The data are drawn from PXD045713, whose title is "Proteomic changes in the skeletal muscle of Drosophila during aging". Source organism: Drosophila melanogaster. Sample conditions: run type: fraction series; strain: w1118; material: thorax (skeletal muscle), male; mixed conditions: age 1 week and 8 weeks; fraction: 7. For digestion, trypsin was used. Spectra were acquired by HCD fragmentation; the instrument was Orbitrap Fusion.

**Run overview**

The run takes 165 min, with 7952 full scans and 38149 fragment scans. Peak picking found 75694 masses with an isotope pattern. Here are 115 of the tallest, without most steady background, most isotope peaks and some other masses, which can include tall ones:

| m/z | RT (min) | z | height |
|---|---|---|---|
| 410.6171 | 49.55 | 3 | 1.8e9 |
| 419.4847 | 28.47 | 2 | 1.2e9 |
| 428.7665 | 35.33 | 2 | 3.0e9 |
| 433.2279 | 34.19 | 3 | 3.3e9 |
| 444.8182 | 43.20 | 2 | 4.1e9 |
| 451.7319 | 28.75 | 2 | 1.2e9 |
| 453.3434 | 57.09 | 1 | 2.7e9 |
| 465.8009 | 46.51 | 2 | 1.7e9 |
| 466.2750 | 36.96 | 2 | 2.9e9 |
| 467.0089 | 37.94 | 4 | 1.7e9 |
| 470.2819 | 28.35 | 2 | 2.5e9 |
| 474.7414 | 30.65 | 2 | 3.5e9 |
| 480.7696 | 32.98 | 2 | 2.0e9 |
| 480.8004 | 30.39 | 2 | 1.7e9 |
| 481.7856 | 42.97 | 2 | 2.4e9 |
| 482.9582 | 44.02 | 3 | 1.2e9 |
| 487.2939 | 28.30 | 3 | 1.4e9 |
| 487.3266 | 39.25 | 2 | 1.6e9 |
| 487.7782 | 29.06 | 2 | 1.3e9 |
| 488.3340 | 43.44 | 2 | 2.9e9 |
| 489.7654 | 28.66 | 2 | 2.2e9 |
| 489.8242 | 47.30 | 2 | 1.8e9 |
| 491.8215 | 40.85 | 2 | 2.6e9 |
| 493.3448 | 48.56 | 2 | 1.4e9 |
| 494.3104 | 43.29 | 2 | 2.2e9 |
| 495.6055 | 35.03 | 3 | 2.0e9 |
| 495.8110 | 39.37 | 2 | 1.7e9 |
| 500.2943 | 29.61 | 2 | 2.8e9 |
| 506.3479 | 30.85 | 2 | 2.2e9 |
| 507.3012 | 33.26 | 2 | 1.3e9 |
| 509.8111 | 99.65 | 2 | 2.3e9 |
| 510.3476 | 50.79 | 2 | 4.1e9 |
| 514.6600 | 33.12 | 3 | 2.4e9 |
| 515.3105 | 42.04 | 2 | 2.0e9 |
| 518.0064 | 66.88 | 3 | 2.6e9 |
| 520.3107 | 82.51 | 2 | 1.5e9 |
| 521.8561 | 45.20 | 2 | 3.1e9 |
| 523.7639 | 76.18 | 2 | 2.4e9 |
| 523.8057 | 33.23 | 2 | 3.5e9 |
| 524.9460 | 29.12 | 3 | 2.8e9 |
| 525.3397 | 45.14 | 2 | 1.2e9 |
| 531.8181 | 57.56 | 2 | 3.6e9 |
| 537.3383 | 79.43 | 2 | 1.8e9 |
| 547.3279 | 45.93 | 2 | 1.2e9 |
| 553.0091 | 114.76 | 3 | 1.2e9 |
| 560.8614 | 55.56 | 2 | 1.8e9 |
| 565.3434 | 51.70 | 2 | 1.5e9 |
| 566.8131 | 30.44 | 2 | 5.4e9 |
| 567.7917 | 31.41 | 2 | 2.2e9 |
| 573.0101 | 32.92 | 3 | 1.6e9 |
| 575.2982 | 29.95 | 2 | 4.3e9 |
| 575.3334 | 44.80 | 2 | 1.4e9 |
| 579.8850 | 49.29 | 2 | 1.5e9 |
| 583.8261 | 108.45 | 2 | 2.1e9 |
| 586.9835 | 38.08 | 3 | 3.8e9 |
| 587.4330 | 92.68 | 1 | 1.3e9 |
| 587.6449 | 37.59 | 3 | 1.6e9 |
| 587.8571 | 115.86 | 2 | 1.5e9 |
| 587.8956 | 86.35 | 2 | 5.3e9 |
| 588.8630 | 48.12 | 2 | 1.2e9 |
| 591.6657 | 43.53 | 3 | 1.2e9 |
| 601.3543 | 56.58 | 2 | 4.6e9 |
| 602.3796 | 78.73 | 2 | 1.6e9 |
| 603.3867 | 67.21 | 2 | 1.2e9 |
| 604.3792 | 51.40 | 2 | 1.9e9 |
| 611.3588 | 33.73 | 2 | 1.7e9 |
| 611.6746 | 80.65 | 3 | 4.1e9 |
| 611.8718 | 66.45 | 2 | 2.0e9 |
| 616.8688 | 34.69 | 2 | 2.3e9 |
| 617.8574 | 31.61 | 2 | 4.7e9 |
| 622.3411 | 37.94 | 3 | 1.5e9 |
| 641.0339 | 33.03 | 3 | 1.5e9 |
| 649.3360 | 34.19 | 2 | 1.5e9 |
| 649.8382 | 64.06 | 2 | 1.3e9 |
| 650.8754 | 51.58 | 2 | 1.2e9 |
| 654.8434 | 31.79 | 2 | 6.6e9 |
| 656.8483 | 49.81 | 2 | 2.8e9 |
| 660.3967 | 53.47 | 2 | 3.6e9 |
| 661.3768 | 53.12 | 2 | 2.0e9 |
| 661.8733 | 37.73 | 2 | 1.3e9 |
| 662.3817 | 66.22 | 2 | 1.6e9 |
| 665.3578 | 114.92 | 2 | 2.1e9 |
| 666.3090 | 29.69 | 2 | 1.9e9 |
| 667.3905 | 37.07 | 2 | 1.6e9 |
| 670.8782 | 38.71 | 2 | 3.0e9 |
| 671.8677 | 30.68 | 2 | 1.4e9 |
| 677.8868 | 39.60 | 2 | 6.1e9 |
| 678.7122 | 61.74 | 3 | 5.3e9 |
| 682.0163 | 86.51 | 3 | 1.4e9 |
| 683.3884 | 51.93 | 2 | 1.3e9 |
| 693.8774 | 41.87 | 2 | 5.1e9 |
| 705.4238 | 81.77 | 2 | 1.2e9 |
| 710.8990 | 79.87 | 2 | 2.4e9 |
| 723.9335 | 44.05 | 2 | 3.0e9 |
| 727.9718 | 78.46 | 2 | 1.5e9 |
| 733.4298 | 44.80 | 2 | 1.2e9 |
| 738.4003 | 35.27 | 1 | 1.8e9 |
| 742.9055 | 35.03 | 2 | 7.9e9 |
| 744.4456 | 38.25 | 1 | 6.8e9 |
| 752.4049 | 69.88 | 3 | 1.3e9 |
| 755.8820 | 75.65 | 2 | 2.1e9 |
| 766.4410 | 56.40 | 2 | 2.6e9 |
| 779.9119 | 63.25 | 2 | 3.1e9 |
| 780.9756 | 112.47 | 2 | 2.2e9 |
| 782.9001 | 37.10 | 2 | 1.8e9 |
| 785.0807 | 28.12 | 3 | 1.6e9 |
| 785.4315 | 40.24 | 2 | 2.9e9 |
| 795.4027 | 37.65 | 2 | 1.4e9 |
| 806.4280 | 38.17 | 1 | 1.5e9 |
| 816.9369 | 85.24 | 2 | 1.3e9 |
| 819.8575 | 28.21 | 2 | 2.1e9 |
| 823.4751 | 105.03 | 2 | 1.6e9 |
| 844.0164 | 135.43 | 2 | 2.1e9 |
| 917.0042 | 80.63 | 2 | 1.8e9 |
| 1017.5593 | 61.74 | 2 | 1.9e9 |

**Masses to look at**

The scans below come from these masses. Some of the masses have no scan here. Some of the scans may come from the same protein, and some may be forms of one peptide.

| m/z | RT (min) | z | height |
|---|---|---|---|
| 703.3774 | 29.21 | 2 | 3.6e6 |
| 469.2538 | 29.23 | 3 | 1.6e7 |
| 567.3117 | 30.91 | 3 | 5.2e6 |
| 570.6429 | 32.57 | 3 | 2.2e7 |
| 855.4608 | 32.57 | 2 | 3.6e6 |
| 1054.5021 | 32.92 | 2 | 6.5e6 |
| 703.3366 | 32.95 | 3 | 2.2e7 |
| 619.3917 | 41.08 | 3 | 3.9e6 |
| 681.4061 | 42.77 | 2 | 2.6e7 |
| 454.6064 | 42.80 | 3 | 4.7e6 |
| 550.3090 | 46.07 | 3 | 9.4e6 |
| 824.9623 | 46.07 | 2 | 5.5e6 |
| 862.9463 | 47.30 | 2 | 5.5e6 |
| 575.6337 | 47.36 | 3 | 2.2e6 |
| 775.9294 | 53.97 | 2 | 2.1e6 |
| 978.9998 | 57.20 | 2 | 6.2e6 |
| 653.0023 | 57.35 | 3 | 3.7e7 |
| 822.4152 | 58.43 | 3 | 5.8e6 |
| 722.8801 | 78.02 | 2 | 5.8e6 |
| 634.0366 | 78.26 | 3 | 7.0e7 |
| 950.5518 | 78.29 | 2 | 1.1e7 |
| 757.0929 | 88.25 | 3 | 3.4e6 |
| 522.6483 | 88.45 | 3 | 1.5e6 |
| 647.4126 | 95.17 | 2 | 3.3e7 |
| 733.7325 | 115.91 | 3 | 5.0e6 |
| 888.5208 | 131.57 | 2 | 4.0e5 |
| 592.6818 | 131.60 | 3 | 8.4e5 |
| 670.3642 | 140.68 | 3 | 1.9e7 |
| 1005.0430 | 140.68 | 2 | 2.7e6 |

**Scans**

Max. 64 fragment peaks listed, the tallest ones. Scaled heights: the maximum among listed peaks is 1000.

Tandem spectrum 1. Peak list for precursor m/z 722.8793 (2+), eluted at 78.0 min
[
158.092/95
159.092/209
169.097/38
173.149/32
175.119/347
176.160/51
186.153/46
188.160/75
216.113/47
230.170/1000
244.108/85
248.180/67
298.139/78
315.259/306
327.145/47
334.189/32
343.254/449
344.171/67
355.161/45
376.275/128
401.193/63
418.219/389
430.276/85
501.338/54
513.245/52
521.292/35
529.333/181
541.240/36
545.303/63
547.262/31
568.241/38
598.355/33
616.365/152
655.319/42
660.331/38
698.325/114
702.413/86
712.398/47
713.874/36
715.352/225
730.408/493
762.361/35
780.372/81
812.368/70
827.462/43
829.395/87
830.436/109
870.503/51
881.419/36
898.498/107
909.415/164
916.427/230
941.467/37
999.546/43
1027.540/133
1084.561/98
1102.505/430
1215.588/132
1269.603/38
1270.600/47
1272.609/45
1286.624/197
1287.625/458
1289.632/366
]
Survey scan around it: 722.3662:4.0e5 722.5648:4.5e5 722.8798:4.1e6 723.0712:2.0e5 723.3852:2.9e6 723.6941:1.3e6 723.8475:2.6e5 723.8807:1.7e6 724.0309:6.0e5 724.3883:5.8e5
ID: [TMT6plex]-LWSNPAEGWR
Probability: 0.99
Peaks accounted for:
m/z 158.092: y1-17
m/z 159.092: Imm-W
m/z 169.097: PA internal
m/z 175.119: y1
m/z 216.113: GW-28 internal
m/z 230.170: cleaved tag
m/z 244.108: GW internal
m/z 298.139: PAE internal
m/z 315.259: a1
m/z 343.254: b1
m/z 344.171: y2-17
m/z 355.161: PAEG internal
m/z 401.193: y3-17
m/z 418.219: y3
m/z 501.338: a2
m/z 529.333: b2
m/z 541.240: PAEGW internal
m/z 547.262: y4
m/z 598.355: b3-18
m/z 616.365: b3
m/z 698.325: y6-17
m/z 702.413: a4
m/z 712.398: b4-18
m/z 713.874: prec-18(2+)
m/z 715.352: y6
m/z 730.408: b4
m/z 812.368: y7-17
m/z 827.462: b5
m/z 829.395: y7
m/z 870.503: a6
m/z 898.498: b6
m/z 916.427: y8
m/z 999.546: a7
m/z 1027.540: b7
m/z 1084.561: b8
m/z 1102.505: y9

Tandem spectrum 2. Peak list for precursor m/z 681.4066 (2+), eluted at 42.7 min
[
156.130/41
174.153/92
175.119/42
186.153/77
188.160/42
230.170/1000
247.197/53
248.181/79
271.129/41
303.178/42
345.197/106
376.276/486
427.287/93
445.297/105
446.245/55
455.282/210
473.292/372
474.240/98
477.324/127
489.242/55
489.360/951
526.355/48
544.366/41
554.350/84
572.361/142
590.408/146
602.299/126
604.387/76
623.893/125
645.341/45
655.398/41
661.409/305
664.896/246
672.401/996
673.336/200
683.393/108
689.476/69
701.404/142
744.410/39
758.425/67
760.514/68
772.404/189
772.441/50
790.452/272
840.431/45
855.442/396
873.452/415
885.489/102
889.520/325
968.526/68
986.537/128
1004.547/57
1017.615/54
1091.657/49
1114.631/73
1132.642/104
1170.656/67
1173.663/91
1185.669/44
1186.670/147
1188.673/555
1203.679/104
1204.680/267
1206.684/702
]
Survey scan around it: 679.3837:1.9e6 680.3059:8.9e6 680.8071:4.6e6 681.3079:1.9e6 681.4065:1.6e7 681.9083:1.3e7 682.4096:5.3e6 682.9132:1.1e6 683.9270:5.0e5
ID: [TMT6plex]-DEQAVLTK[TMT6plex]
Probability: 0.99
Peaks accounted for:
m/z 230.170: cleaved tag
m/z 345.197: b1
m/z 376.276: y1
m/z 446.245: a2
m/z 474.240: b2
m/z 477.324: y2
m/z 590.408: y3
m/z 602.299: b3
m/z 645.341: a4
m/z 672.401: prec-18(2+)
m/z 673.336: b4
m/z 689.476: y4
m/z 744.410: a5
m/z 760.514: y5
m/z 772.404: b5
m/z 885.489: b6
m/z 968.526: b7-18
m/z 986.537: b7
m/z 1017.615: y7

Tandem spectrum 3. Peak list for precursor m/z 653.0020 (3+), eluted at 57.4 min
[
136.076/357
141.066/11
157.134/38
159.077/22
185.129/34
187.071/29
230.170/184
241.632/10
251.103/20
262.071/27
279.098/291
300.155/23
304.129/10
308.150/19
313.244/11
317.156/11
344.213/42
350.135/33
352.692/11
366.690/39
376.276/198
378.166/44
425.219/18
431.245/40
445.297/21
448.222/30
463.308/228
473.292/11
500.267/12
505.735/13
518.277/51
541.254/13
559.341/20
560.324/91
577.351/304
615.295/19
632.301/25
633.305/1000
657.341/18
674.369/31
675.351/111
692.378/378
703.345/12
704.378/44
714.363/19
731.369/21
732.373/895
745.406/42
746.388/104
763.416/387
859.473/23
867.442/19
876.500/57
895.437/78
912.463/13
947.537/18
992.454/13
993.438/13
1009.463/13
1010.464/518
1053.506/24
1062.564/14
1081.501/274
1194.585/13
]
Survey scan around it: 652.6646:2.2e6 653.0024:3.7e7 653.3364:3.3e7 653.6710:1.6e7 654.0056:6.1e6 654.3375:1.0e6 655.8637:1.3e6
ID: [TMT6plex]-NSSDVYDALADNSK[TMT6plex]
Probability: 0.99
Peaks accounted for:
m/z 136.076: Imm-Y
m/z 157.134: AL-28 internal
m/z 159.077: DA-28 internal
m/z 185.129: AL internal
m/z 187.071: DA internal
m/z 230.170: cleaved tag
m/z 251.103: YD-28 internal
m/z 279.098: YD internal
m/z 300.155: DAL internal
m/z 344.213: b1
m/z 350.135: YDA internal
m/z 376.276: y1
m/z 378.166: DVY internal
m/z 431.245: b2
m/z 445.297: y2-18
m/z 463.308: y2
m/z 500.267: b3-18
m/z 518.277: b3
m/z 559.341: y3-18
m/z 560.324: y3-17
m/z 577.351: y3
m/z 615.295: b4-18
m/z 633.305: b4
m/z 674.369: y4-18
m/z 675.351: y4-17
m/z 692.378: y4
m/z 704.378: a5
m/z 714.363: b5-18
m/z 732.373: b5
m/z 745.406: y5-18
m/z 746.388: y5-17
m/z 763.416: y5
m/z 859.473: y6-17
m/z 867.442: a6
m/z 876.500: y6
m/z 895.437: b6
m/z 947.537: y7
m/z 992.454: b7-18
m/z 993.438: b7-17
m/z 1010.464: b7
m/z 1053.506: a8
m/z 1062.564: y8
m/z 1081.501: b8
m/z 1194.585: b9

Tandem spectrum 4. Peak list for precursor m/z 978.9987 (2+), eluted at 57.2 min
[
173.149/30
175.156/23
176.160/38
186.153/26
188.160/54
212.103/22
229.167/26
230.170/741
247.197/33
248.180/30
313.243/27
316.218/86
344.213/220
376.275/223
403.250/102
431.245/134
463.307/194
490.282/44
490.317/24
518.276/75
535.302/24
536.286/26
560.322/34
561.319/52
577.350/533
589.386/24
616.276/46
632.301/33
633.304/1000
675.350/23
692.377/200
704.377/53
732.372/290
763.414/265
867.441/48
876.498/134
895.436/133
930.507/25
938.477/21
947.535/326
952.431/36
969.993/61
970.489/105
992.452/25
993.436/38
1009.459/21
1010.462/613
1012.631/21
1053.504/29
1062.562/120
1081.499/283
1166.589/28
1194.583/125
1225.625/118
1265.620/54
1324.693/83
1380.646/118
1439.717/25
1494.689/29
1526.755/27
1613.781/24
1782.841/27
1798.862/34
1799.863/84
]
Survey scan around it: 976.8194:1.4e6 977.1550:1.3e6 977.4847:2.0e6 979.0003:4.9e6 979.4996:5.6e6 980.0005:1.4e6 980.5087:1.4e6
Same neutral mass as scan 3, in a different charge state and at about the same time. Shared peaks include scan 3's y1, y2, y3, y4, y5, y6, y7 and y8.
ID: [TMT6plex]-NSSDVYDALADNSK[TMT6plex]
Probability: 0.99
Peaks accounted for:
m/z 230.170: cleaved tag
m/z 316.218: a1
m/z 344.213: b1
m/z 376.275: y1
m/z 403.250: a2
m/z 431.245: b2
m/z 463.307: y2
m/z 490.282: a3
m/z 518.276: b3
m/z 560.322: y3-17
m/z 577.350: y3
m/z 616.276: b4-17
m/z 633.304: b4
m/z 675.350: y4-17
m/z 692.377: y4
m/z 704.377: a5
m/z 732.372: b5
m/z 763.414: y5
m/z 867.441: a6
m/z 876.498: y6
m/z 895.436: b6
m/z 930.507: y7-17
m/z 947.535: y7
m/z 969.993: prec-18(2+)
m/z 970.489: prec-17(2+)
m/z 992.452: b7-18
m/z 993.436: b7-17
m/z 1010.462: b7
m/z 1053.504: a8
m/z 1062.562: y8
m/z 1081.499: b8
m/z 1166.589: a9
m/z 1194.583: b9
m/z 1225.625: y9
m/z 1265.620: b10
m/z 1324.693: y10
m/z 1380.646: b11
m/z 1439.717: y11
m/z 1494.689: b12
m/z 1526.755: y12
m/z 1613.781: y13

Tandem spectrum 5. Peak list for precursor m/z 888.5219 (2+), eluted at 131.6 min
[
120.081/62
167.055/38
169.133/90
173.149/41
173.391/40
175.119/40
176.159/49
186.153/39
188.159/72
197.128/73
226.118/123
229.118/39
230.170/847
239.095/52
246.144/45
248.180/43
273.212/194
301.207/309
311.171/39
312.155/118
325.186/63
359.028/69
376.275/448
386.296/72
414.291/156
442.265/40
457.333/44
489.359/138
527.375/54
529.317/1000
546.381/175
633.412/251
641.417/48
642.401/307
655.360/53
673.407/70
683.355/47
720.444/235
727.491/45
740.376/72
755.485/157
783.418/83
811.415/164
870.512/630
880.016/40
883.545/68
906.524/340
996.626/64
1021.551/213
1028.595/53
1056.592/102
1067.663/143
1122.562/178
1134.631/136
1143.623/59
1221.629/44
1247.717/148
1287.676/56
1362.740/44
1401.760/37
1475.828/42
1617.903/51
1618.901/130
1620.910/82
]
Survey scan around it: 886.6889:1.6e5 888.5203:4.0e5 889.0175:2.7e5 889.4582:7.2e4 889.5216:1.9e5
ID: [TMT6plex]-ALDLLDWSSGLK[TMT6plex]
Probability: 0.99
Peaks accounted for:
m/z 229.118: LD internal
m/z 230.170: cleaved tag
m/z 273.212: a1
m/z 301.207: b1
m/z 376.275: y1
m/z 386.296: a2
m/z 414.291: b2
m/z 489.359: y2
m/z 529.317: b3
m/z 546.381: y3
m/z 633.412: y4
m/z 642.401: b4
m/z 720.444: y5
m/z 727.491: a5
m/z 755.485: b5
m/z 870.512: b6
m/z 906.524: y6
m/z 1021.551: y7
m/z 1028.595: a7
m/z 1056.592: b7
m/z 1134.631: y8
m/z 1143.623: b8
m/z 1247.717: y9
m/z 1287.676: b10
m/z 1362.740: y10
m/z 1475.828: y11

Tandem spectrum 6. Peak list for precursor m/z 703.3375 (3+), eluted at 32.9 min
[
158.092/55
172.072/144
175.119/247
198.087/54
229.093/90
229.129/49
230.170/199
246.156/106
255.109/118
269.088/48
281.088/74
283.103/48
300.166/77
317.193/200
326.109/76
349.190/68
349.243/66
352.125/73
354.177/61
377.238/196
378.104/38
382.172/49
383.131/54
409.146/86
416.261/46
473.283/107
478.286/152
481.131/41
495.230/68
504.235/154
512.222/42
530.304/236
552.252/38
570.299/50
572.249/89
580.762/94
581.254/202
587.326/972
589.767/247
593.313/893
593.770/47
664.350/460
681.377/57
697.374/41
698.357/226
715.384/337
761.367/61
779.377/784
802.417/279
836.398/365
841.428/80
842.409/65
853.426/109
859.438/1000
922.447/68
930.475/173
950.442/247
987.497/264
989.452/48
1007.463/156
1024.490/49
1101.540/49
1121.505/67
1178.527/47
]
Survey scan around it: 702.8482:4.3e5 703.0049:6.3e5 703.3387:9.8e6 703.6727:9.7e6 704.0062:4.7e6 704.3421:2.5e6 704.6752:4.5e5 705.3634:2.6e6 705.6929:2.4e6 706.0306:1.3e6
ID: [TMT6plex]-FTDADGNGNGAGSQGGGVAAR
Probability: 0.99
Peaks accounted for:
m/z 158.092: y1-17
m/z 172.072: GN internal
m/z 175.119: y1
m/z 229.093: GNG internal
m/z 229.129: y2-17
m/z 230.170: cleaved tag
m/z 246.156: y2
m/z 300.166: y3-17
m/z 317.193: y3
m/z 349.243: a1
m/z 377.238: b1
m/z 416.261: y4
m/z 473.283: y5
m/z 478.286: b2
m/z 530.304: y6
m/z 570.299: y7-17
m/z 587.326: y7
m/z 593.313: b3
m/z 664.350: b4
m/z 698.357: y8-17
m/z 715.384: y8
m/z 761.367: b5-18
m/z 779.377: b5
m/z 802.417: y9
m/z 836.398: b6
m/z 841.428: y10-18
m/z 842.409: y10-17
m/z 859.438: y10
m/z 922.447: a7
m/z 930.475: y11
m/z 950.442: b7
m/z 987.497: y12
m/z 989.452: b8-18
m/z 1007.463: b8
m/z 1101.540: y13
m/z 1121.505: b9
m/z 1178.527: b10

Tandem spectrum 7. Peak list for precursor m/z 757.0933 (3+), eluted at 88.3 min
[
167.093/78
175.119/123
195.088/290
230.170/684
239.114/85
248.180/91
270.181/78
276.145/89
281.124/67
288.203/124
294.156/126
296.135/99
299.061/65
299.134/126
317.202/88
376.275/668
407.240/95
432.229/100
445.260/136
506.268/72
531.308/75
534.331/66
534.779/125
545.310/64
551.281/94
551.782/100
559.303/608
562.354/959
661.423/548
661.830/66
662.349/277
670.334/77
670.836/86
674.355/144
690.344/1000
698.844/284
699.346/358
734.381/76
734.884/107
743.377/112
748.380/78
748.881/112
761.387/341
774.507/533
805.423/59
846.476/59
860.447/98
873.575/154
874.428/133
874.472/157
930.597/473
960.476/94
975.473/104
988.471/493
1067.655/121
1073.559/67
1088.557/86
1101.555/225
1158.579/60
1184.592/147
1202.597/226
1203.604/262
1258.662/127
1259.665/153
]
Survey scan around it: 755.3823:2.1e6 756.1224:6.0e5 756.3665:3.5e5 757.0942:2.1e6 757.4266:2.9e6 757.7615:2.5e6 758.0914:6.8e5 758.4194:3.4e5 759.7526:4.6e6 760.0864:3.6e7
ID: [TMT6plex]-SQNMPSNLTHGVLVWK[TMT6plex]
Probability: 0.90
Peaks accounted for:
m/z 167.093: HG-28 internal
m/z 195.088: HG internal
m/z 230.170: cleaved tag
m/z 239.114: TH internal
m/z 270.181: GVL internal
m/z 281.124: PSN-18 internal
m/z 294.156: HGV internal
m/z 296.135: THG internal
m/z 299.134: PSN internal
m/z 317.202: b1
m/z 376.275: y1
m/z 407.240: HGVL internal
m/z 445.260: b2
m/z 531.308: a3
m/z 534.331: y7(2+)
m/z 559.303: b3
m/z 562.354: y2
m/z 661.423: y3
m/z 662.349: a4
m/z 670.334: b10(2+)
m/z 670.836: b10(2+) isotope
m/z 690.344: b4
m/z 698.844: b11(2+)
m/z 699.346: b11(2+) isotope
m/z 748.380: b12(2+)
m/z 748.881: b12(2+) isotope
m/z 774.507: y4
m/z 873.575: y5
m/z 874.428: b6
m/z 930.597: y6
m/z 960.476: a7
m/z 988.471: b7
m/z 1067.655: y7
m/z 1073.559: a8
m/z 1101.555: b8
m/z 1184.592: b9-18
m/z 1202.597: b9
m/z 1203.604: b9 isotope

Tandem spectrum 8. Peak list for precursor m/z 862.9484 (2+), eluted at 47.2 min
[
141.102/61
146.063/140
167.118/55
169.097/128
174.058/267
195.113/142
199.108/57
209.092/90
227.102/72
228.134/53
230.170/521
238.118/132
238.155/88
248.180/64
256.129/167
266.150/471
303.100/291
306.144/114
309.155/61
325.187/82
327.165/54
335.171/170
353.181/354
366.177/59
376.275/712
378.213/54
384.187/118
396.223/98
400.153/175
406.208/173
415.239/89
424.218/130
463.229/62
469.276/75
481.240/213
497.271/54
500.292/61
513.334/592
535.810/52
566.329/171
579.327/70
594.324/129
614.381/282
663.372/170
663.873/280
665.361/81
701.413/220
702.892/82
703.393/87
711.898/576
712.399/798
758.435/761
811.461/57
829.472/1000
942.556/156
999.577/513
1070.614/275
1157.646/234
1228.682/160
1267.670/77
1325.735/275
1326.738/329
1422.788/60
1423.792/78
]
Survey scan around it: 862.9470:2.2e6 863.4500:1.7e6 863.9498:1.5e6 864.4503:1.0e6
ID: [Acetyl]-MEPPASAGIAGSTHK[TMT6plex]
Probability: 0.99
Peaks accounted for:
m/z 141.102: PA-28 internal
m/z 146.063: a1
m/z 167.118: PP-28 internal
m/z 169.097: PA internal
m/z 174.058: b1
m/z 195.113: PP internal
m/z 199.108: EP-28 internal
m/z 209.092: EP-18 internal
m/z 227.102: EP internal
m/z 230.170: cleaved tag
m/z 238.118: PAS-18 internal
m/z 256.129: PAS internal
m/z 266.150: PPA internal
m/z 303.100: b2
m/z 327.165: PASA internal
m/z 353.181: PPAS internal
m/z 376.275: y1
m/z 384.187: PASAG internal
m/z 400.153: b3
m/z 424.218: PPASA internal
m/z 481.240: PPASAG internal
m/z 497.271: PASAGI internal
m/z 500.292: y8(2+)
m/z 513.334: y2
m/z 535.810: y9(2+)
m/z 579.327: y10(2+)
m/z 614.381: y3
m/z 663.372: y12(2+)
m/z 701.413: y4
m/z 702.892: y13-18(2+)
m/z 703.393: y13-18(2+) isotope
m/z 711.898: y13(2+)
m/z 712.399: y13(2+) isotope
m/z 758.435: y5
m/z 811.461: y6-18
m/z 829.472: y6
m/z 942.556: y7
m/z 999.577: y8
m/z 1070.614: y9
m/z 1157.646: y10
m/z 1228.682: y11
m/z 1325.735: y12
m/z 1326.738: y12 isotope
m/z 1422.788: y13
m/z 1423.792: y13 isotope

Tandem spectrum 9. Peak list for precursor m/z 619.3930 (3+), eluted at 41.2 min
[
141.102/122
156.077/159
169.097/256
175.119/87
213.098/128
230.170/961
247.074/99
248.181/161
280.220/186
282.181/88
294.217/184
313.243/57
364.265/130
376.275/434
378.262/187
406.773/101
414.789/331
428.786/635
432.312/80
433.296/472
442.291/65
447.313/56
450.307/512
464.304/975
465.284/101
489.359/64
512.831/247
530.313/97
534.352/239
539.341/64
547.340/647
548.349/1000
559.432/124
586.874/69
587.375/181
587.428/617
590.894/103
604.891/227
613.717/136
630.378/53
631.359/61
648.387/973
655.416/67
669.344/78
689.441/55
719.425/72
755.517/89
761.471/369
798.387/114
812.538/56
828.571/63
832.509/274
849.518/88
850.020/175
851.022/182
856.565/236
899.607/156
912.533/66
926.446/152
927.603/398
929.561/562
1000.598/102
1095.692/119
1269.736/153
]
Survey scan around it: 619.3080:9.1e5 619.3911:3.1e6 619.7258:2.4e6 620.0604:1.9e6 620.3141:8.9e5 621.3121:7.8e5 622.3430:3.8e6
ID: [TMT6plex]-K[TMT6plex]PATAPALTNGK[TMT6plex]
Probability: 0.99
Peaks accounted for:
m/z 141.102: PA-28 internal
m/z 169.097: PA internal
m/z 230.170: cleaved tag
m/z 282.181: PAL internal
m/z 294.217: b1(2+)
m/z 376.275: y1
m/z 378.262: b3(2+)
m/z 428.786: b4(2+)
m/z 433.296: y2
m/z 464.304: b5(2+)
m/z 465.284: y7(2+)
m/z 512.831: b6(2+)
m/z 530.313: y3-17
m/z 539.341: b7-18(2+)
m/z 547.340: y3
m/z 548.349: b7(2+)
m/z 559.432: a1
m/z 587.428: b1
m/z 604.891: b8(2+)
m/z 613.717: prec-17(3+)
m/z 630.378: y4-18
m/z 631.359: y4-17
m/z 648.387: y4
m/z 655.416: b9(2+)
m/z 755.517: b3
m/z 761.471: y5
m/z 828.571: a4
m/z 832.509: y6
m/z 856.565: b4
m/z 899.607: a5
m/z 912.533: y7-17
m/z 927.603: b5
m/z 929.561: y7
m/z 1000.598: y8
m/z 1095.692: b7
m/z 1269.736: y11

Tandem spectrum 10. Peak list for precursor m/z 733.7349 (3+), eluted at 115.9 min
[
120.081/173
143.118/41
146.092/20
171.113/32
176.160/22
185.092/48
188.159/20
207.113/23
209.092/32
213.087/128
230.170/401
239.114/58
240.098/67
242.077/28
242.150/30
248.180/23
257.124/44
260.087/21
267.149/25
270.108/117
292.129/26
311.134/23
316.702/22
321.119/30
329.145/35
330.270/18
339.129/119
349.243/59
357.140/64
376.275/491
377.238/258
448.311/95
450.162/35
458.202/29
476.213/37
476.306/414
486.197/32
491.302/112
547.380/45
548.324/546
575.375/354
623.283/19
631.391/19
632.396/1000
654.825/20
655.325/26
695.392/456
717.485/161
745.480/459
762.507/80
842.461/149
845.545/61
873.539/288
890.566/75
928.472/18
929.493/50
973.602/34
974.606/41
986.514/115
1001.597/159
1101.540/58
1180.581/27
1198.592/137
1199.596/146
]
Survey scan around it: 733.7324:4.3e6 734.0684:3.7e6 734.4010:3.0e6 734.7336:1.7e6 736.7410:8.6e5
ID: [TMT6plex]-FVVGLQQPDGSFFGDK[TMT6plex]
Probability: 0.99
Peaks accounted for:
m/z 120.081: Imm-F
m/z 143.118: GL-28 internal
m/z 171.113: GL internal
m/z 185.092: PD-28 internal
m/z 213.087: PD internal
m/z 230.170: cleaved tag
m/z 242.077: DGS-18 internal
m/z 242.150: LQ internal
m/z 257.124: QQ internal
m/z 260.087: DGS internal
m/z 270.108: PDG internal
m/z 292.129: GSF internal
m/z 349.243: a1
m/z 357.140: PDGS internal
m/z 376.275: y1
m/z 377.238: b1
m/z 448.311: a2
m/z 476.306: b2
m/z 491.302: y2
m/z 547.380: a3
m/z 548.324: y3
m/z 575.375: b3
m/z 632.396: b4
m/z 654.825: y10-18(2+)
m/z 655.325: y10-18(2+) isotope
m/z 695.392: y4
m/z 717.485: a5
m/z 745.480: b5
m/z 842.461: y5
m/z 845.545: a6
m/z 873.539: b6
m/z 929.493: y6
m/z 973.602: a7
m/z 974.606: a7 isotope
m/z 986.514: y7
m/z 1001.597: b7
m/z 1101.540: y8
m/z 1180.581: y9-18
m/z 1198.592: y9
m/z 1199.596: y9 isotope

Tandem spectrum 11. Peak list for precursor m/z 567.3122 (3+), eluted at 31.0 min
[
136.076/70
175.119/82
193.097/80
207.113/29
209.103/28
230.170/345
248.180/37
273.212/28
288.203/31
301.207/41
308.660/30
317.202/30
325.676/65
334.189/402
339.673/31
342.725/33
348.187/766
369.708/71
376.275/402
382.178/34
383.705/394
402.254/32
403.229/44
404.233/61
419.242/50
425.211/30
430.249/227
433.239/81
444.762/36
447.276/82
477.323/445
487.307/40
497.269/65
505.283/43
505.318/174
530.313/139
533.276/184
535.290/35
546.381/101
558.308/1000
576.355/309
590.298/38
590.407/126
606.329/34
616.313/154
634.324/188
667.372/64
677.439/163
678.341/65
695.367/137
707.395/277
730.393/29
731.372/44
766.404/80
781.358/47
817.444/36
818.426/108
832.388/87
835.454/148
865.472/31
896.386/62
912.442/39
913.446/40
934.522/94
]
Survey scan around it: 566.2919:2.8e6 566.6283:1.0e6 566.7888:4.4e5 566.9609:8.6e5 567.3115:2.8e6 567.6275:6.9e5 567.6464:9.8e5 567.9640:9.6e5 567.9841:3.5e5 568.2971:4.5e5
ID: [TMT6plex]-AEQHAVQMAEK[TMT6plex]
Probability: 0.99
Peaks accounted for:
m/z 209.103: HA internal
m/z 230.170: cleaved tag
m/z 273.212: a1
m/z 301.207: b1
m/z 339.673: b4-17(2+)
m/z 348.187: b4(2+)
m/z 376.275: y1
m/z 383.705: b5(2+)
m/z 402.254: a2
m/z 430.249: b2
m/z 433.239: b6(2+)
m/z 487.307: y2-18
m/z 497.269: b7(2+)
m/z 505.318: y2
m/z 530.313: a3
m/z 558.308: b3
m/z 576.355: y3
m/z 667.372: a4
m/z 678.341: b4-17
m/z 695.367: b4
m/z 707.395: y4
m/z 766.404: b5
m/z 817.444: y5-18
m/z 818.426: y5-17
m/z 835.454: y5
m/z 865.472: b6
m/z 934.522: y6

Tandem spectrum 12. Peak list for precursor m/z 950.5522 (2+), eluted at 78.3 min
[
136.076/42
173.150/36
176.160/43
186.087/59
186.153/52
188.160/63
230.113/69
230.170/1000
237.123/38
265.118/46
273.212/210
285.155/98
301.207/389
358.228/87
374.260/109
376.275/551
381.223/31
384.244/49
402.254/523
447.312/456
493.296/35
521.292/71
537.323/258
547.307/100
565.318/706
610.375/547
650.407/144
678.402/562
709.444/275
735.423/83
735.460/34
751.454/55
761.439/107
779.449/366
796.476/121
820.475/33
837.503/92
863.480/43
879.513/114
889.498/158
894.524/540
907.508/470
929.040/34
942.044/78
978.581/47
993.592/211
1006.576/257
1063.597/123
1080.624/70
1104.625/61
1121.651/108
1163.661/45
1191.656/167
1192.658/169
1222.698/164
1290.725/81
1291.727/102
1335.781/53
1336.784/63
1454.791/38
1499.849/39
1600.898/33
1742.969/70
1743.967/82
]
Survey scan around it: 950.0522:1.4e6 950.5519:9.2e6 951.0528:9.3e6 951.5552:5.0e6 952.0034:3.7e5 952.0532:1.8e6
ID: [TMT6plex]-ATYLTQVGQVYAK[TMT6plex]
Probability: 0.99
Peaks accounted for:
m/z 136.076: Imm-Y
m/z 186.087: GQ internal
m/z 230.113: TQ internal
m/z 230.170: cleaved tag
m/z 237.123: TY-28 internal
m/z 265.118: TY internal
m/z 273.212: a1
m/z 285.155: QVG internal
m/z 301.207: b1
m/z 374.260: a2
m/z 376.275: y1
m/z 384.244: b2-18
m/z 402.254: b2
m/z 447.312: y2
m/z 537.323: a3
m/z 547.307: b3-18
m/z 565.318: b3
m/z 610.375: y3
m/z 650.407: a4
m/z 678.402: b4
m/z 709.444: y4
m/z 751.454: a5
m/z 761.439: b5-18
m/z 779.449: b5
m/z 820.475: y5-17
m/z 837.503: y5
m/z 879.513: a6
m/z 889.498: b6-18
m/z 894.524: y6
m/z 907.508: b6
m/z 942.044: prec-17(2+)
m/z 978.581: a7
m/z 993.592: y7
m/z 1006.576: b7
m/z 1063.597: b8
m/z 1104.625: y8-17
m/z 1121.651: y8
m/z 1163.661: a9
m/z 1191.656: b9
m/z 1192.658: b9 isotope
m/z 1222.698: y9
m/z 1290.725: b10
m/z 1291.727: b10 isotope
m/z 1335.781: y10
m/z 1336.784: y10 isotope

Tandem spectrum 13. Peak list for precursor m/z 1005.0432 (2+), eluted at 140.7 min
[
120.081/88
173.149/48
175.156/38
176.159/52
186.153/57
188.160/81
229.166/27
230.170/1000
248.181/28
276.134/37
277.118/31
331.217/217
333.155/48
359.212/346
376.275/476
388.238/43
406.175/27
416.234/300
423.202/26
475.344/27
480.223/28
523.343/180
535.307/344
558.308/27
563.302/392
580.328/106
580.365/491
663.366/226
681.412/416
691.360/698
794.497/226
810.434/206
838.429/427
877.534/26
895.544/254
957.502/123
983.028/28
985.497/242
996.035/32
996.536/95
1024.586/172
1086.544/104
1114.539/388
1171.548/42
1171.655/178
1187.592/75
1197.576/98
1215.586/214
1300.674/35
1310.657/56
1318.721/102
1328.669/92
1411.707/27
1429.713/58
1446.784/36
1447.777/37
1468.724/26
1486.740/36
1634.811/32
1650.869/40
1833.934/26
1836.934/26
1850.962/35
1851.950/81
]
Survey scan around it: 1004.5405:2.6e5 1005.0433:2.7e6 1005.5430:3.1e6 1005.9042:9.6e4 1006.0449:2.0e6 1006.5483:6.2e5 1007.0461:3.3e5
ID: [TMT6plex]-EGFQFFETLTGFK[TMT6plex]
Probability: 0.99
Peaks accounted for:
m/z 120.081: Imm-F
m/z 230.170: cleaved tag
m/z 276.134: FQ internal
m/z 277.118: FE internal
m/z 331.217: a1
m/z 333.155: GFQ internal
m/z 359.212: b1
m/z 376.275: y1
m/z 388.238: a2
m/z 416.234: b2
m/z 423.202: FQF internal
m/z 480.223: GFQF internal
m/z 523.343: y2
m/z 535.307: a3
m/z 563.302: b3
m/z 580.365: y3
m/z 663.366: a4
m/z 681.412: y4
m/z 691.360: b4
m/z 794.497: y5
m/z 810.434: a5
m/z 838.429: b5
m/z 877.534: y6-18
m/z 895.544: y6
m/z 957.502: a6
m/z 985.497: b6
m/z 996.035: prec-18(2+)
m/z 996.536: prec-17(2+)
m/z 1024.586: y7
m/z 1086.544: a7
m/z 1114.539: b7
m/z 1171.655: y8
m/z 1187.592: a8
m/z 1197.576: b8-18
m/z 1215.586: b8
m/z 1300.674: a9
m/z 1310.657: b9-18
m/z 1318.721: y9
m/z 1328.669: b9
m/z 1411.707: b10-18
m/z 1429.713: b10
m/z 1446.784: y10
m/z 1447.777: y10 isotope
m/z 1468.724: b11-18
m/z 1486.740: b11
m/z 1650.869: y12

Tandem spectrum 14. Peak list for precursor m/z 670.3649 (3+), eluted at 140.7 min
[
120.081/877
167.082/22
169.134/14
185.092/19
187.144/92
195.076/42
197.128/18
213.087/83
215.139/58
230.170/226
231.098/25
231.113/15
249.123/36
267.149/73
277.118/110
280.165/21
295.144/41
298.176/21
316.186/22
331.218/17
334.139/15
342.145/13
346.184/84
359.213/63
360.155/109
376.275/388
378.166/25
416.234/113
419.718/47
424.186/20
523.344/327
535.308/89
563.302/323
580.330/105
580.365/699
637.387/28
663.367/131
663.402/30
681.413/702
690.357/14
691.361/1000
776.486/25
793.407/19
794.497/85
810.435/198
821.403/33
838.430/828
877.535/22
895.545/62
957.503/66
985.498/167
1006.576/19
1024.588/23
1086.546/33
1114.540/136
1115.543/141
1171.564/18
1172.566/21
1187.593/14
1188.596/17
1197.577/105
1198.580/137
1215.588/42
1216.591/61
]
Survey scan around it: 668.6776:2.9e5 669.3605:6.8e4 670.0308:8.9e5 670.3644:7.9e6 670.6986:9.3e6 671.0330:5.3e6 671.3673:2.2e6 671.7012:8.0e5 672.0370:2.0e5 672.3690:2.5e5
Same neutral mass as scan 13, at another charge and at about the same time. Recurring here: scan 13's b8, y1, y2, y3, y4, y5, y6 and y7.
ID: [TMT6plex]-EGFQFFETLTGFK[TMT6plex]
Probability: 0.99
Peaks accounted for:
m/z 120.081: Imm-F
m/z 187.144: TL-28 internal
m/z 197.128: TL-18 internal
m/z 213.087: ET-18 internal
m/z 215.139: TL internal
m/z 230.170: cleaved tag
m/z 231.098: ET internal
m/z 249.123: FE-28 internal
m/z 267.149: FF-28 internal
m/z 277.118: FE internal
m/z 295.144: FF internal
m/z 298.176: TLT-18 internal
m/z 316.186: TLT internal
m/z 331.218: a1
m/z 359.213: b1
m/z 360.155: FET-18 internal
m/z 376.275: y1
m/z 378.166: FET internal
m/z 416.234: b2
m/z 424.186: FFE internal
m/z 523.344: y2
m/z 535.308: a3
m/z 563.302: b3
m/z 580.365: y3
m/z 663.367: a4
m/z 663.402: y4-18
m/z 681.413: y4
m/z 691.361: b4
m/z 776.486: y5-18
m/z 794.497: y5
m/z 810.435: a5
m/z 821.403: b5-17
m/z 838.430: b5
m/z 877.535: y6-18
m/z 895.545: y6
m/z 957.503: a6
m/z 985.498: b6
m/z 1006.576: y7-18
m/z 1024.588: y7
m/z 1086.546: a7
m/z 1114.540: b7
m/z 1115.543: b7 isotope
m/z 1187.593: a8
m/z 1188.596: a8 isotope
m/z 1197.577: b8-18
m/z 1198.580: b8-18 isotope
m/z 1215.588: b8
m/z 1216.591: b8 isotope

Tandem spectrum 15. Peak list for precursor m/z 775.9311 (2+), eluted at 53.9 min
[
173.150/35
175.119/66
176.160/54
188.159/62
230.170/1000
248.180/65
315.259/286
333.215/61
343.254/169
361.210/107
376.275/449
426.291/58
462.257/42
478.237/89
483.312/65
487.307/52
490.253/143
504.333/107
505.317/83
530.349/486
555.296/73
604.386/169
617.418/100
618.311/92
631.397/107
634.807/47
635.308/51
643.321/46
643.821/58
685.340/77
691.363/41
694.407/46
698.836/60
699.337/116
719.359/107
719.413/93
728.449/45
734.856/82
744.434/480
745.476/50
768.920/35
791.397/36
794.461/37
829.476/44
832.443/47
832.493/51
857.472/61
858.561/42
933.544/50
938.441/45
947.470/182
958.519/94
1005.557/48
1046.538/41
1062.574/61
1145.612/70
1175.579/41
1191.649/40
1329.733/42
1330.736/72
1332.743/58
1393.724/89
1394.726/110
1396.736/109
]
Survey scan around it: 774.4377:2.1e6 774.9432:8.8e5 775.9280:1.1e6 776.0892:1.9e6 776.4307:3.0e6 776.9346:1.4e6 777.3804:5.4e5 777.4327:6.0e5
ID: [TMT6plex]-MEQTIDVEK[TMT6plex]
Probability: 0.99
Peaks accounted for:
m/z 230.170: cleaved tag
m/z 333.215: a1
m/z 361.210: b1
m/z 376.275: y1
m/z 462.257: a2
m/z 487.307: y2-18
m/z 490.253: b2
m/z 505.317: y2
m/z 604.386: y3
m/z 618.311: b3
m/z 691.363: a4
m/z 719.359: b4
m/z 719.413: y4
m/z 832.443: b5
m/z 832.493: y5
m/z 933.544: y6
m/z 947.470: b6
m/z 1046.538: b7
m/z 1175.579: b8

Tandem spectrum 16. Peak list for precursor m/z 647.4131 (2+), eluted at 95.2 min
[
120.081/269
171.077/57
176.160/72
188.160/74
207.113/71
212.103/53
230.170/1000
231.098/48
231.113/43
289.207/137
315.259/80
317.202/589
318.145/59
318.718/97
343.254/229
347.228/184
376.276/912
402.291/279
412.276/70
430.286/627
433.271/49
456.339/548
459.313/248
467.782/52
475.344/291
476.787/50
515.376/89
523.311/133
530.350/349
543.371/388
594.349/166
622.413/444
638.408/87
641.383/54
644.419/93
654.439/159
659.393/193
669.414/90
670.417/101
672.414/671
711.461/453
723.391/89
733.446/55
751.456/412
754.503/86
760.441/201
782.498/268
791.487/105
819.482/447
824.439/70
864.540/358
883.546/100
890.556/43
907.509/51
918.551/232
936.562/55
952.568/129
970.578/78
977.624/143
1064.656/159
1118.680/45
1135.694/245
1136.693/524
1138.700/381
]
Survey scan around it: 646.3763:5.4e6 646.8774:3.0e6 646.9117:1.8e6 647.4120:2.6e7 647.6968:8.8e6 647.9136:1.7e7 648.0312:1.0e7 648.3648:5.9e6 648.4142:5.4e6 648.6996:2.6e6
ID: [TMT6plex]-SIIEFVK[TMT6plex]
Probability: 0.99
Peaks accounted for:
m/z 120.081: Imm-F
m/z 230.170: cleaved tag
m/z 289.207: a1
m/z 317.202: b1
m/z 376.276: y1
m/z 402.291: a2
m/z 412.276: b2-18
m/z 430.286: b2
m/z 475.344: y2
m/z 515.376: a3
m/z 543.371: b3
m/z 622.413: y3
m/z 638.408: prec-18(2+)
m/z 644.419: a4
m/z 672.414: b4
m/z 733.446: y4-18
m/z 751.456: y4
m/z 791.487: a5
m/z 819.482: b5
m/z 864.540: y5
m/z 890.556: a6
m/z 918.551: b6
m/z 977.624: y6

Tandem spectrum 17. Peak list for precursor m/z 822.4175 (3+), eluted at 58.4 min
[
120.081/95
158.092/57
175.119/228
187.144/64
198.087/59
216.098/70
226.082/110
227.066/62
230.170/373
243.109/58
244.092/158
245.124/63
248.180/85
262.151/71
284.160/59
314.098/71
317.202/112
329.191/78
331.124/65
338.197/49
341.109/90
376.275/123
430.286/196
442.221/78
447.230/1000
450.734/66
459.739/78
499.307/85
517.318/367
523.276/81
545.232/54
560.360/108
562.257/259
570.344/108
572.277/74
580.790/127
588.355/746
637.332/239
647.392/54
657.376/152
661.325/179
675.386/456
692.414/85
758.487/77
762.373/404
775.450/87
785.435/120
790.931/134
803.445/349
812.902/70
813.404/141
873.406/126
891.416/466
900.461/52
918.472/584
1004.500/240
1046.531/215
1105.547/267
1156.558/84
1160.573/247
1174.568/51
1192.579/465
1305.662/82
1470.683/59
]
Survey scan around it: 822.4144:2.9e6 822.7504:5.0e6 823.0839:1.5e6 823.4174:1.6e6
ID: [TMT6plex]-SLSASQDQNLSTLETVDGQSR
Probability: 0.99
Peaks accounted for:
m/z 158.092: y1-17
m/z 175.119: y1
m/z 198.087: SQ-18 internal
m/z 216.098: SQ internal
m/z 230.170: cleaved tag
m/z 243.109: QN internal
m/z 244.092: QD internal
m/z 245.124: y2-17
m/z 262.151: y2
m/z 317.202: b1
m/z 331.124: SQD internal
m/z 430.286: b2
m/z 447.230: y4
m/z 499.307: b3-18
m/z 517.318: b3
m/z 545.232: y5-17
m/z 560.360: a4
m/z 562.257: y5
m/z 570.344: b4-18
m/z 588.355: b4
m/z 647.392: a5
m/z 657.376: b5-18
m/z 661.325: y6
m/z 675.386: b5
m/z 762.373: y7
m/z 775.450: a6
m/z 785.435: b6-18
m/z 803.445: b6
m/z 873.406: y8-18
m/z 891.416: y8
m/z 900.461: b7-18
m/z 918.472: b7
m/z 1004.500: y9
m/z 1046.531: b8
m/z 1105.547: y10
m/z 1160.573: b9
m/z 1174.568: y11-18
m/z 1192.579: y11
m/z 1305.662: y12

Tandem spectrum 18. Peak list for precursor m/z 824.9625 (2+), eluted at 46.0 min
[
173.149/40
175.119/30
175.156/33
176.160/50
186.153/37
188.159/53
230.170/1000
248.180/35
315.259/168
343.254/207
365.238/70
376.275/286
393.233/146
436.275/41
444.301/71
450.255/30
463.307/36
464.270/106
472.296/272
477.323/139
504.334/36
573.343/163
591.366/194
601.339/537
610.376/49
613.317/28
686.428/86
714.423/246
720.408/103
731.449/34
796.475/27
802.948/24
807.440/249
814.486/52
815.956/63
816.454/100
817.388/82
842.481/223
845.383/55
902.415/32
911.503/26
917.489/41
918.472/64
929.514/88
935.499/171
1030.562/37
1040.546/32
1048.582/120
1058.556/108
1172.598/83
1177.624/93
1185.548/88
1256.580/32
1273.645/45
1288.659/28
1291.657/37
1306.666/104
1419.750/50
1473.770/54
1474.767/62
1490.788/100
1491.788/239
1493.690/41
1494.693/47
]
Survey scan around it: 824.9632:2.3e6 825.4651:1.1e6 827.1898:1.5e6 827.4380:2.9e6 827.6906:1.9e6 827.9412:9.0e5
ID: [TMT6plex]-LEEIQSENTK[TMT6plex]
Probability: 0.99
Peaks accounted for:
m/z 230.170: cleaved tag
m/z 315.259: a1
m/z 343.254: b1
m/z 376.275: y1
m/z 444.301: a2
m/z 472.296: b2
m/z 477.323: y2
m/z 573.343: a3
m/z 591.366: y3
m/z 601.339: b3
m/z 686.428: a4
m/z 714.423: b4
m/z 720.408: y4
m/z 807.440: y5
m/z 814.486: a5
m/z 815.956: prec-18(2+)
m/z 816.454: prec-17(2+)
m/z 842.481: b5
m/z 911.503: b6-18
m/z 917.489: y6-18
m/z 918.472: y6-17
m/z 929.514: b6
m/z 935.499: y6
m/z 1030.562: y7-18
m/z 1040.546: b7-18
m/z 1048.582: y7
m/z 1058.556: b7
m/z 1172.598: b8
m/z 1177.624: y8
m/z 1273.645: b9
m/z 1288.659: y9-18
m/z 1306.666: y9

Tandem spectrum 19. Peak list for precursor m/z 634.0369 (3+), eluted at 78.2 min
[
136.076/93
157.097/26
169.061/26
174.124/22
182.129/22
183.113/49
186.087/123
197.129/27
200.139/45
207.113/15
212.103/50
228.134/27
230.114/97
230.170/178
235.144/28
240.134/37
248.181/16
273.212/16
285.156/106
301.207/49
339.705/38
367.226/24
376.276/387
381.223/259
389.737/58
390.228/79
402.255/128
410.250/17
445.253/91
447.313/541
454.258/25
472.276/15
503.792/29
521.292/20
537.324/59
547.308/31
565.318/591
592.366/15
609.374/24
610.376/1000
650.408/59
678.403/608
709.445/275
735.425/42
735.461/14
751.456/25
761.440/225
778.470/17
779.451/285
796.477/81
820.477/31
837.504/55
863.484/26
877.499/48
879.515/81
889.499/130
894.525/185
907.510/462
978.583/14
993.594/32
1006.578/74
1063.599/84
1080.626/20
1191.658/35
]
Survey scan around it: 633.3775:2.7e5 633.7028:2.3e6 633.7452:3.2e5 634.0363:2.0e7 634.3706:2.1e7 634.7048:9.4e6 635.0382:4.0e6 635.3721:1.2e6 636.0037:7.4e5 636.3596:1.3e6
Same neutral mass as scan 12, at another charge and at about the same time. Shared peaks include scan 12's b9, y1, y2, y3, y4, y5, y6 and y7.
ID: [TMT6plex]-ATYLTQVGQVYAK[TMT6plex]
Probability: 0.99
Peaks accounted for:
m/z 136.076: Imm-Y
m/z 157.097: VG internal
m/z 186.087: GQ internal
m/z 200.139: QV-28 internal
m/z 212.103: TQ-18 internal
m/z 228.134: QV internal
m/z 230.114: TQ internal
m/z 230.170: cleaved tag
m/z 273.212: a1
m/z 285.156: QVG internal
m/z 301.207: b1
m/z 376.276: y1
m/z 402.255: b2
m/z 447.313: y2
m/z 537.324: a3
m/z 547.308: b3-18
m/z 565.318: b3
m/z 592.366: y3-18
m/z 610.376: y3
m/z 650.408: a4
m/z 678.403: b4
m/z 709.445: y4
m/z 751.456: a5
m/z 761.440: b5-18
m/z 779.451: b5
m/z 820.477: y5-17
m/z 837.504: y5
m/z 877.499: y6-17
m/z 879.515: a6
m/z 889.499: b6-18
m/z 894.525: y6
m/z 907.510: b6
m/z 978.583: a7
m/z 993.594: y7
m/z 1006.578: b7
m/z 1063.599: b8
m/z 1191.658: b9

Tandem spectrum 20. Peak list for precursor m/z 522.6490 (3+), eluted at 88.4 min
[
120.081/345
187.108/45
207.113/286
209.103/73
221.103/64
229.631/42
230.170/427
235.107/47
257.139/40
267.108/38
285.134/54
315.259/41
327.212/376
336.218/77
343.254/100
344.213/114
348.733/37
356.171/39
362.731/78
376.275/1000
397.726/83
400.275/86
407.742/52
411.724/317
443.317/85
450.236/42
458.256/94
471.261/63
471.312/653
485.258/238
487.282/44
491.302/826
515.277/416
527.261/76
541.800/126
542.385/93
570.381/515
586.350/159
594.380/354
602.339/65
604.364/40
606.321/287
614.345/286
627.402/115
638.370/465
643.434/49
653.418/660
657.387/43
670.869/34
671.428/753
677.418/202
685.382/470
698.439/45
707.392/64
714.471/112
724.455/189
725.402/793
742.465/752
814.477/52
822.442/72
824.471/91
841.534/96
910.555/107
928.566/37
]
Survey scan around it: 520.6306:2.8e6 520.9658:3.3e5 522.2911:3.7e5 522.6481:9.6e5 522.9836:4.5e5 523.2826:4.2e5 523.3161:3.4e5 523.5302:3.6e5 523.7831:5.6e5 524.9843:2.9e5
ID: [TMT6plex]-LGAVTAVSFDK[TMT6plex]
Probability: 0.99
Peaks accounted for:
m/z 120.081: Imm-F
m/z 187.108: VS internal
m/z 207.113: SF-28 internal
m/z 230.170: cleaved tag
m/z 235.107: SF internal
m/z 315.259: a1
m/z 343.254: b1
m/z 376.275: y1
m/z 400.275: b2
m/z 443.317: a3
m/z 471.312: b3
m/z 491.302: y2
m/z 542.385: a4
m/z 570.381: b4
m/z 638.370: y3
m/z 643.434: a5
m/z 653.418: b5-18
m/z 671.428: b5
m/z 707.392: y4-18
m/z 714.471: a6
m/z 724.455: b6-18
m/z 725.402: y4
m/z 742.465: b6
m/z 824.471: y5
m/z 841.534: b7
m/z 910.555: b8-18
m/z 928.566: b8

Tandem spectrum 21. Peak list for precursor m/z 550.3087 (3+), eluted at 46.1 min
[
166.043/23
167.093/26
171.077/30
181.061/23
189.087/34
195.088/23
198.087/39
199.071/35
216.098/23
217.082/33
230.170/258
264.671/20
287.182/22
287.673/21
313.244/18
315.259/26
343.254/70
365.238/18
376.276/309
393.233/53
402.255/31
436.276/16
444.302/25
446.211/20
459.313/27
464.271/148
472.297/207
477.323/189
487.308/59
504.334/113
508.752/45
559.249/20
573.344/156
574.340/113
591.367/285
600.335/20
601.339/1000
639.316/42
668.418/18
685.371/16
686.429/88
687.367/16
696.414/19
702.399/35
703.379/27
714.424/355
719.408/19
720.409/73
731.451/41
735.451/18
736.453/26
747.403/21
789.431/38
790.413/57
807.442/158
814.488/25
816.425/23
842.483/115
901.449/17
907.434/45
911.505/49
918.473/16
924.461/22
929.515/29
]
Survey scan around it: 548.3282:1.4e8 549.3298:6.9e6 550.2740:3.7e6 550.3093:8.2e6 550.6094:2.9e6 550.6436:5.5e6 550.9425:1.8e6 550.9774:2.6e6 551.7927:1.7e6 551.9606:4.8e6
The same neutral mass as scan 18, at another charge and at about the same time. The peaks in common include scan 18's b4, b5, b6, y1, y2, y3, y4 and y5.
ID: [TMT6plex]-LEEIQSENTK[TMT6plex]
Probability: 0.99
Peaks accounted for:
m/z 189.087: SE-28 internal
m/z 198.087: QS-18 internal
m/z 199.071: SE-18 internal
m/z 216.098: QS internal
m/z 217.082: SE internal
m/z 230.170: cleaved tag
m/z 287.182: y3-18(2+)
m/z 287.673: y3-17(2+)
m/z 315.259: a1
m/z 343.254: b1
m/z 376.276: y1
m/z 444.302: a2
m/z 459.313: y2-18
m/z 472.297: b2
m/z 477.323: y2
m/z 573.344: a3
m/z 574.340: y3-17
m/z 591.367: y3
m/z 601.339: b3
m/z 686.429: a4
m/z 696.414: b4-18
m/z 702.399: y4-18
m/z 703.379: y4-17
m/z 714.424: b4
m/z 720.409: y4
m/z 789.431: y5-18
m/z 790.413: y5-17
m/z 807.442: y5
m/z 814.488: a5
m/z 842.483: b5
m/z 911.505: b6-18
m/z 918.473: y6-17
m/z 929.515: b6

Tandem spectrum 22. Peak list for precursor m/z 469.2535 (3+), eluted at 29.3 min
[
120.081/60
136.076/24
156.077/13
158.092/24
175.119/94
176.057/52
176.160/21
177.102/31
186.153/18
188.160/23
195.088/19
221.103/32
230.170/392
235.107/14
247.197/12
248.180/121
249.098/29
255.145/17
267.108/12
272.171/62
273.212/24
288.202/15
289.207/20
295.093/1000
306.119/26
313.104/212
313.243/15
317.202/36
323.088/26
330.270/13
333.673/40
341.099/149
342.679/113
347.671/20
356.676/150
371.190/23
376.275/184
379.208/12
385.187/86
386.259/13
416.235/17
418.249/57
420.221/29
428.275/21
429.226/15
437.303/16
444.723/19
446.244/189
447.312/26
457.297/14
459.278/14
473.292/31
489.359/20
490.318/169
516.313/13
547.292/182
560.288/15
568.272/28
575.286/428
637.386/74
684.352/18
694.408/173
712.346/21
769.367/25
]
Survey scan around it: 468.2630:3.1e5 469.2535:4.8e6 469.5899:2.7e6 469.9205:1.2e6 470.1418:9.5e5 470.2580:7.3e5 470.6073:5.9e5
ID: [TMT6plex]-SEEHGFNK[TMT6plex]
Probability: 0.99
Peaks accounted for:
m/z 120.081: Imm-F
m/z 230.170: cleaved tag
m/z 289.207: a1
m/z 317.202: b1
m/z 347.671: b4-18(2+)
m/z 356.676: b4(2+)
m/z 376.275: y1
m/z 385.187: b5(2+)
m/z 416.235: y5(2+)
m/z 418.249: a2
m/z 446.244: b2
m/z 473.292: y2-17
m/z 490.318: y2
m/z 547.292: a3
m/z 575.286: b3
m/z 637.386: y3
m/z 684.352: a4
m/z 694.408: y4
m/z 712.346: b4
m/z 769.367: b5

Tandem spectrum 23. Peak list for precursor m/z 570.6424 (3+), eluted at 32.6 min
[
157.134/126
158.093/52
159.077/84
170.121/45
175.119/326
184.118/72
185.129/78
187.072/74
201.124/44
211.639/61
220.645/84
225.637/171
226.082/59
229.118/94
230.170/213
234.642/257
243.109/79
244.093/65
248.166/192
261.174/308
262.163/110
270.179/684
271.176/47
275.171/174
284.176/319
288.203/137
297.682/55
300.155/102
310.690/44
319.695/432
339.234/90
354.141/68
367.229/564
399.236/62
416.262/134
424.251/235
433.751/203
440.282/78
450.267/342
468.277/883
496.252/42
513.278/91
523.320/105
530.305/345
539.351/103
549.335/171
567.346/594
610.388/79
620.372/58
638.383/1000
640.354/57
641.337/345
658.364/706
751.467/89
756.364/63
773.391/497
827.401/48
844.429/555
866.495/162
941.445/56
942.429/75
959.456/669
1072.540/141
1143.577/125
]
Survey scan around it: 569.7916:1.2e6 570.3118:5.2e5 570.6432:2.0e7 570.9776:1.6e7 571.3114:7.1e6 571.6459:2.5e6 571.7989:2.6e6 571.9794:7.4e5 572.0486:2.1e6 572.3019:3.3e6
ID: [TMT6plex]-HTVALDADQNQIR
Probability: 0.99
Peaks accounted for:
m/z 157.134: AL-28 internal
m/z 158.093: y1-17
m/z 159.077: DA-28 internal
m/z 175.119: y1
m/z 184.118: b1(2+)
m/z 185.129: AL internal
m/z 187.072: DA internal
m/z 201.124: TV internal
m/z 225.637: b2-18(2+)
m/z 229.118: LD internal
m/z 230.170: cleaved tag
m/z 234.642: b2(2+)
m/z 243.109: QN internal
m/z 244.093: DQ internal
m/z 271.176: y2-17
m/z 275.171: b3-18(2+)
m/z 284.176: b3(2+)
m/z 288.203: y2
m/z 300.155: ALD internal
m/z 310.690: b4-18(2+)
m/z 319.695: b4(2+)
m/z 339.234: a1
m/z 367.229: b1
m/z 399.236: y3-17
m/z 416.262: y3
m/z 433.751: b6(2+)
m/z 440.282: a2
m/z 450.267: b2-18
m/z 468.277: b2
m/z 513.278: y4-17
m/z 530.305: y4
m/z 539.351: a3
m/z 549.335: b3-18
m/z 567.346: b3
m/z 610.388: a4
m/z 620.372: b4-18
m/z 638.383: b4
m/z 641.337: y5-17
m/z 658.364: y5
m/z 751.467: b5
m/z 756.364: y6-17
m/z 773.391: y6
m/z 827.401: y7-17
m/z 844.429: y7
m/z 866.495: b6
m/z 941.445: y8-18
m/z 942.429: y8-17
m/z 959.456: y8
m/z 1072.540: y9
m/z 1143.577: y10

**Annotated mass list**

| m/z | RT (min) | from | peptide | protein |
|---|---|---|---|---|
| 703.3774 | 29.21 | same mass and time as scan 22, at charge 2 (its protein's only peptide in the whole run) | [TMT6plex]-SEEHGFNK[TMT6plex] | YME1L (rests on one peptide) |
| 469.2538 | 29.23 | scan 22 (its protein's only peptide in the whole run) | [TMT6plex]-SEEHGFNK[TMT6plex] | YME1L (rests on one peptide) |
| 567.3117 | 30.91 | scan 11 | [TMT6plex]-AEQHAVQMAEK[TMT6plex] | Golgin245 |
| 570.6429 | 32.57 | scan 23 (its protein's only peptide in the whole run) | [TMT6plex]-HTVALDADQNQIR | Spt5 (rests on one peptide) |
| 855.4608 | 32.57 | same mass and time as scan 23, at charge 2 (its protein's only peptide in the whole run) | [TMT6plex]-HTVALDADQNQIR | Spt5 (rests on one peptide) |
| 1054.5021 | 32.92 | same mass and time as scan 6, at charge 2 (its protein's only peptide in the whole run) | [TMT6plex]-FTDADGNGNGAGSQGGGVAAR | rump (rests on one peptide) |
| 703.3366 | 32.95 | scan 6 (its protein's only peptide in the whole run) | [TMT6plex]-FTDADGNGNGAGSQGGGVAAR | rump (rests on one peptide) |
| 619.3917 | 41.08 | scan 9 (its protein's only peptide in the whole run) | [TMT6plex]-K[TMT6plex]PATAPALTNGK[TMT6plex] | Nopp140 (rests on one peptide) |
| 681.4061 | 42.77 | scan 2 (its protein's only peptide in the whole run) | [TMT6plex]-DEQAVLTK[TMT6plex] | Tcs5 (rests on one peptide) |
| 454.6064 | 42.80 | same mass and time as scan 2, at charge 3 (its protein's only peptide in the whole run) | [TMT6plex]-DEQAVLTK[TMT6plex] | Tcs5 (rests on one peptide) |
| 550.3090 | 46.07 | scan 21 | [TMT6plex]-LEEIQSENTK[TMT6plex] | Golgin245 |
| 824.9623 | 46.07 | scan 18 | [TMT6plex]-LEEIQSENTK[TMT6plex] | Golgin245 |
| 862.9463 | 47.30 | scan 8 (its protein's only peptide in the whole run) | [Acetyl]-MEPPASAGIAGSTHK[TMT6plex] | Leucine carboxyl methyltransferase 1 (M9NF32) (rests on one peptide) |
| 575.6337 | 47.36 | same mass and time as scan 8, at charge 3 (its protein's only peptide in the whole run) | [Acetyl]-MEPPASAGIAGSTHK[TMT6plex] | Leucine carboxyl methyltransferase 1 (M9NF32) (rests on one peptide) |
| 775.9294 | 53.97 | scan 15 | [TMT6plex]-MEQTIDVEK[TMT6plex] | RabGGTb |
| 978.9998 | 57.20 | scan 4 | [TMT6plex]-NSSDVYDALADNSK[TMT6plex] | HtrA2 |
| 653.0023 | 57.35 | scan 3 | [TMT6plex]-NSSDVYDALADNSK[TMT6plex] | HtrA2 |
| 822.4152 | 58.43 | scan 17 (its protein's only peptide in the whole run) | [TMT6plex]-SLSASQDQNLSTLETVDGQSR | Crag (rests on one peptide) |
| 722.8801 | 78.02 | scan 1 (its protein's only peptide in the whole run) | [TMT6plex]-LWSNPAEGWR | Hexo1 (rests on one peptide) |
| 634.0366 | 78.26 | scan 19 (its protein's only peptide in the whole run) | [TMT6plex]-ATYLTQVGQVYAK[TMT6plex] | CG4928 (rests on one peptide) |
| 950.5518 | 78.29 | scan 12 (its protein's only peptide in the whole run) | [TMT6plex]-ATYLTQVGQVYAK[TMT6plex] | CG4928 (rests on one peptide) |
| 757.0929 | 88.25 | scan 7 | [TMT6plex]-SQNMPSNLTHGVLVWK[TMT6plex] | HtrA2 |
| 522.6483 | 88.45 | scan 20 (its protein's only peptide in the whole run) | [TMT6plex]-LGAVTAVSFDK[TMT6plex] | Pal1 (rests on one peptide) |
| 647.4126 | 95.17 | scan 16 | [TMT6plex]-SIIEFVK[TMT6plex] | RabGGTb |
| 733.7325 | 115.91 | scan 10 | [TMT6plex]-FVVGLQQPDGSFFGDK[TMT6plex] | RabGGTb |
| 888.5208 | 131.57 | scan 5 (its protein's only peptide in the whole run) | [TMT6plex]-ALDLLDWSSGLK[TMT6plex] | GH05617p (Q9VJ98) (rests on one peptide) |
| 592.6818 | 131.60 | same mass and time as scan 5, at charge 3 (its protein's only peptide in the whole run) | [TMT6plex]-ALDLLDWSSGLK[TMT6plex] | GH05617p (Q9VJ98) (rests on one peptide) |
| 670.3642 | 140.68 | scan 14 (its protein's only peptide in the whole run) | [TMT6plex]-EGFQFFETLTGFK[TMT6plex] | Pgm2a (rests on one peptide) |
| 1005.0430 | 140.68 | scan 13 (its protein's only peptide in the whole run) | [TMT6plex]-EGFQFFETLTGFK[TMT6plex] | Pgm2a (rests on one peptide) |

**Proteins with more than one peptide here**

- Scans 3, 4 and 7: 2 peptides of Serine protease HTRA2, mitochondrial (HtrA2, Q9VFJ3). These scans cover residues 344-359 and 387-400 of its 422 residues.
- Scans 10, 15 and 16: 3 peptides of Geranylgeranyl transferase type-2 subunit beta (RabGGTb, Q9XZ68). These scans cover residues 81-87, 134-149 and 171-179 of its 347 residues.
- Scans 11, 18 and 21: 2 peptides of Golgin-245 (Golgin245, Q9W1R3). These scans cover residues 874-883 and 1182-1192 of its 1489 residues.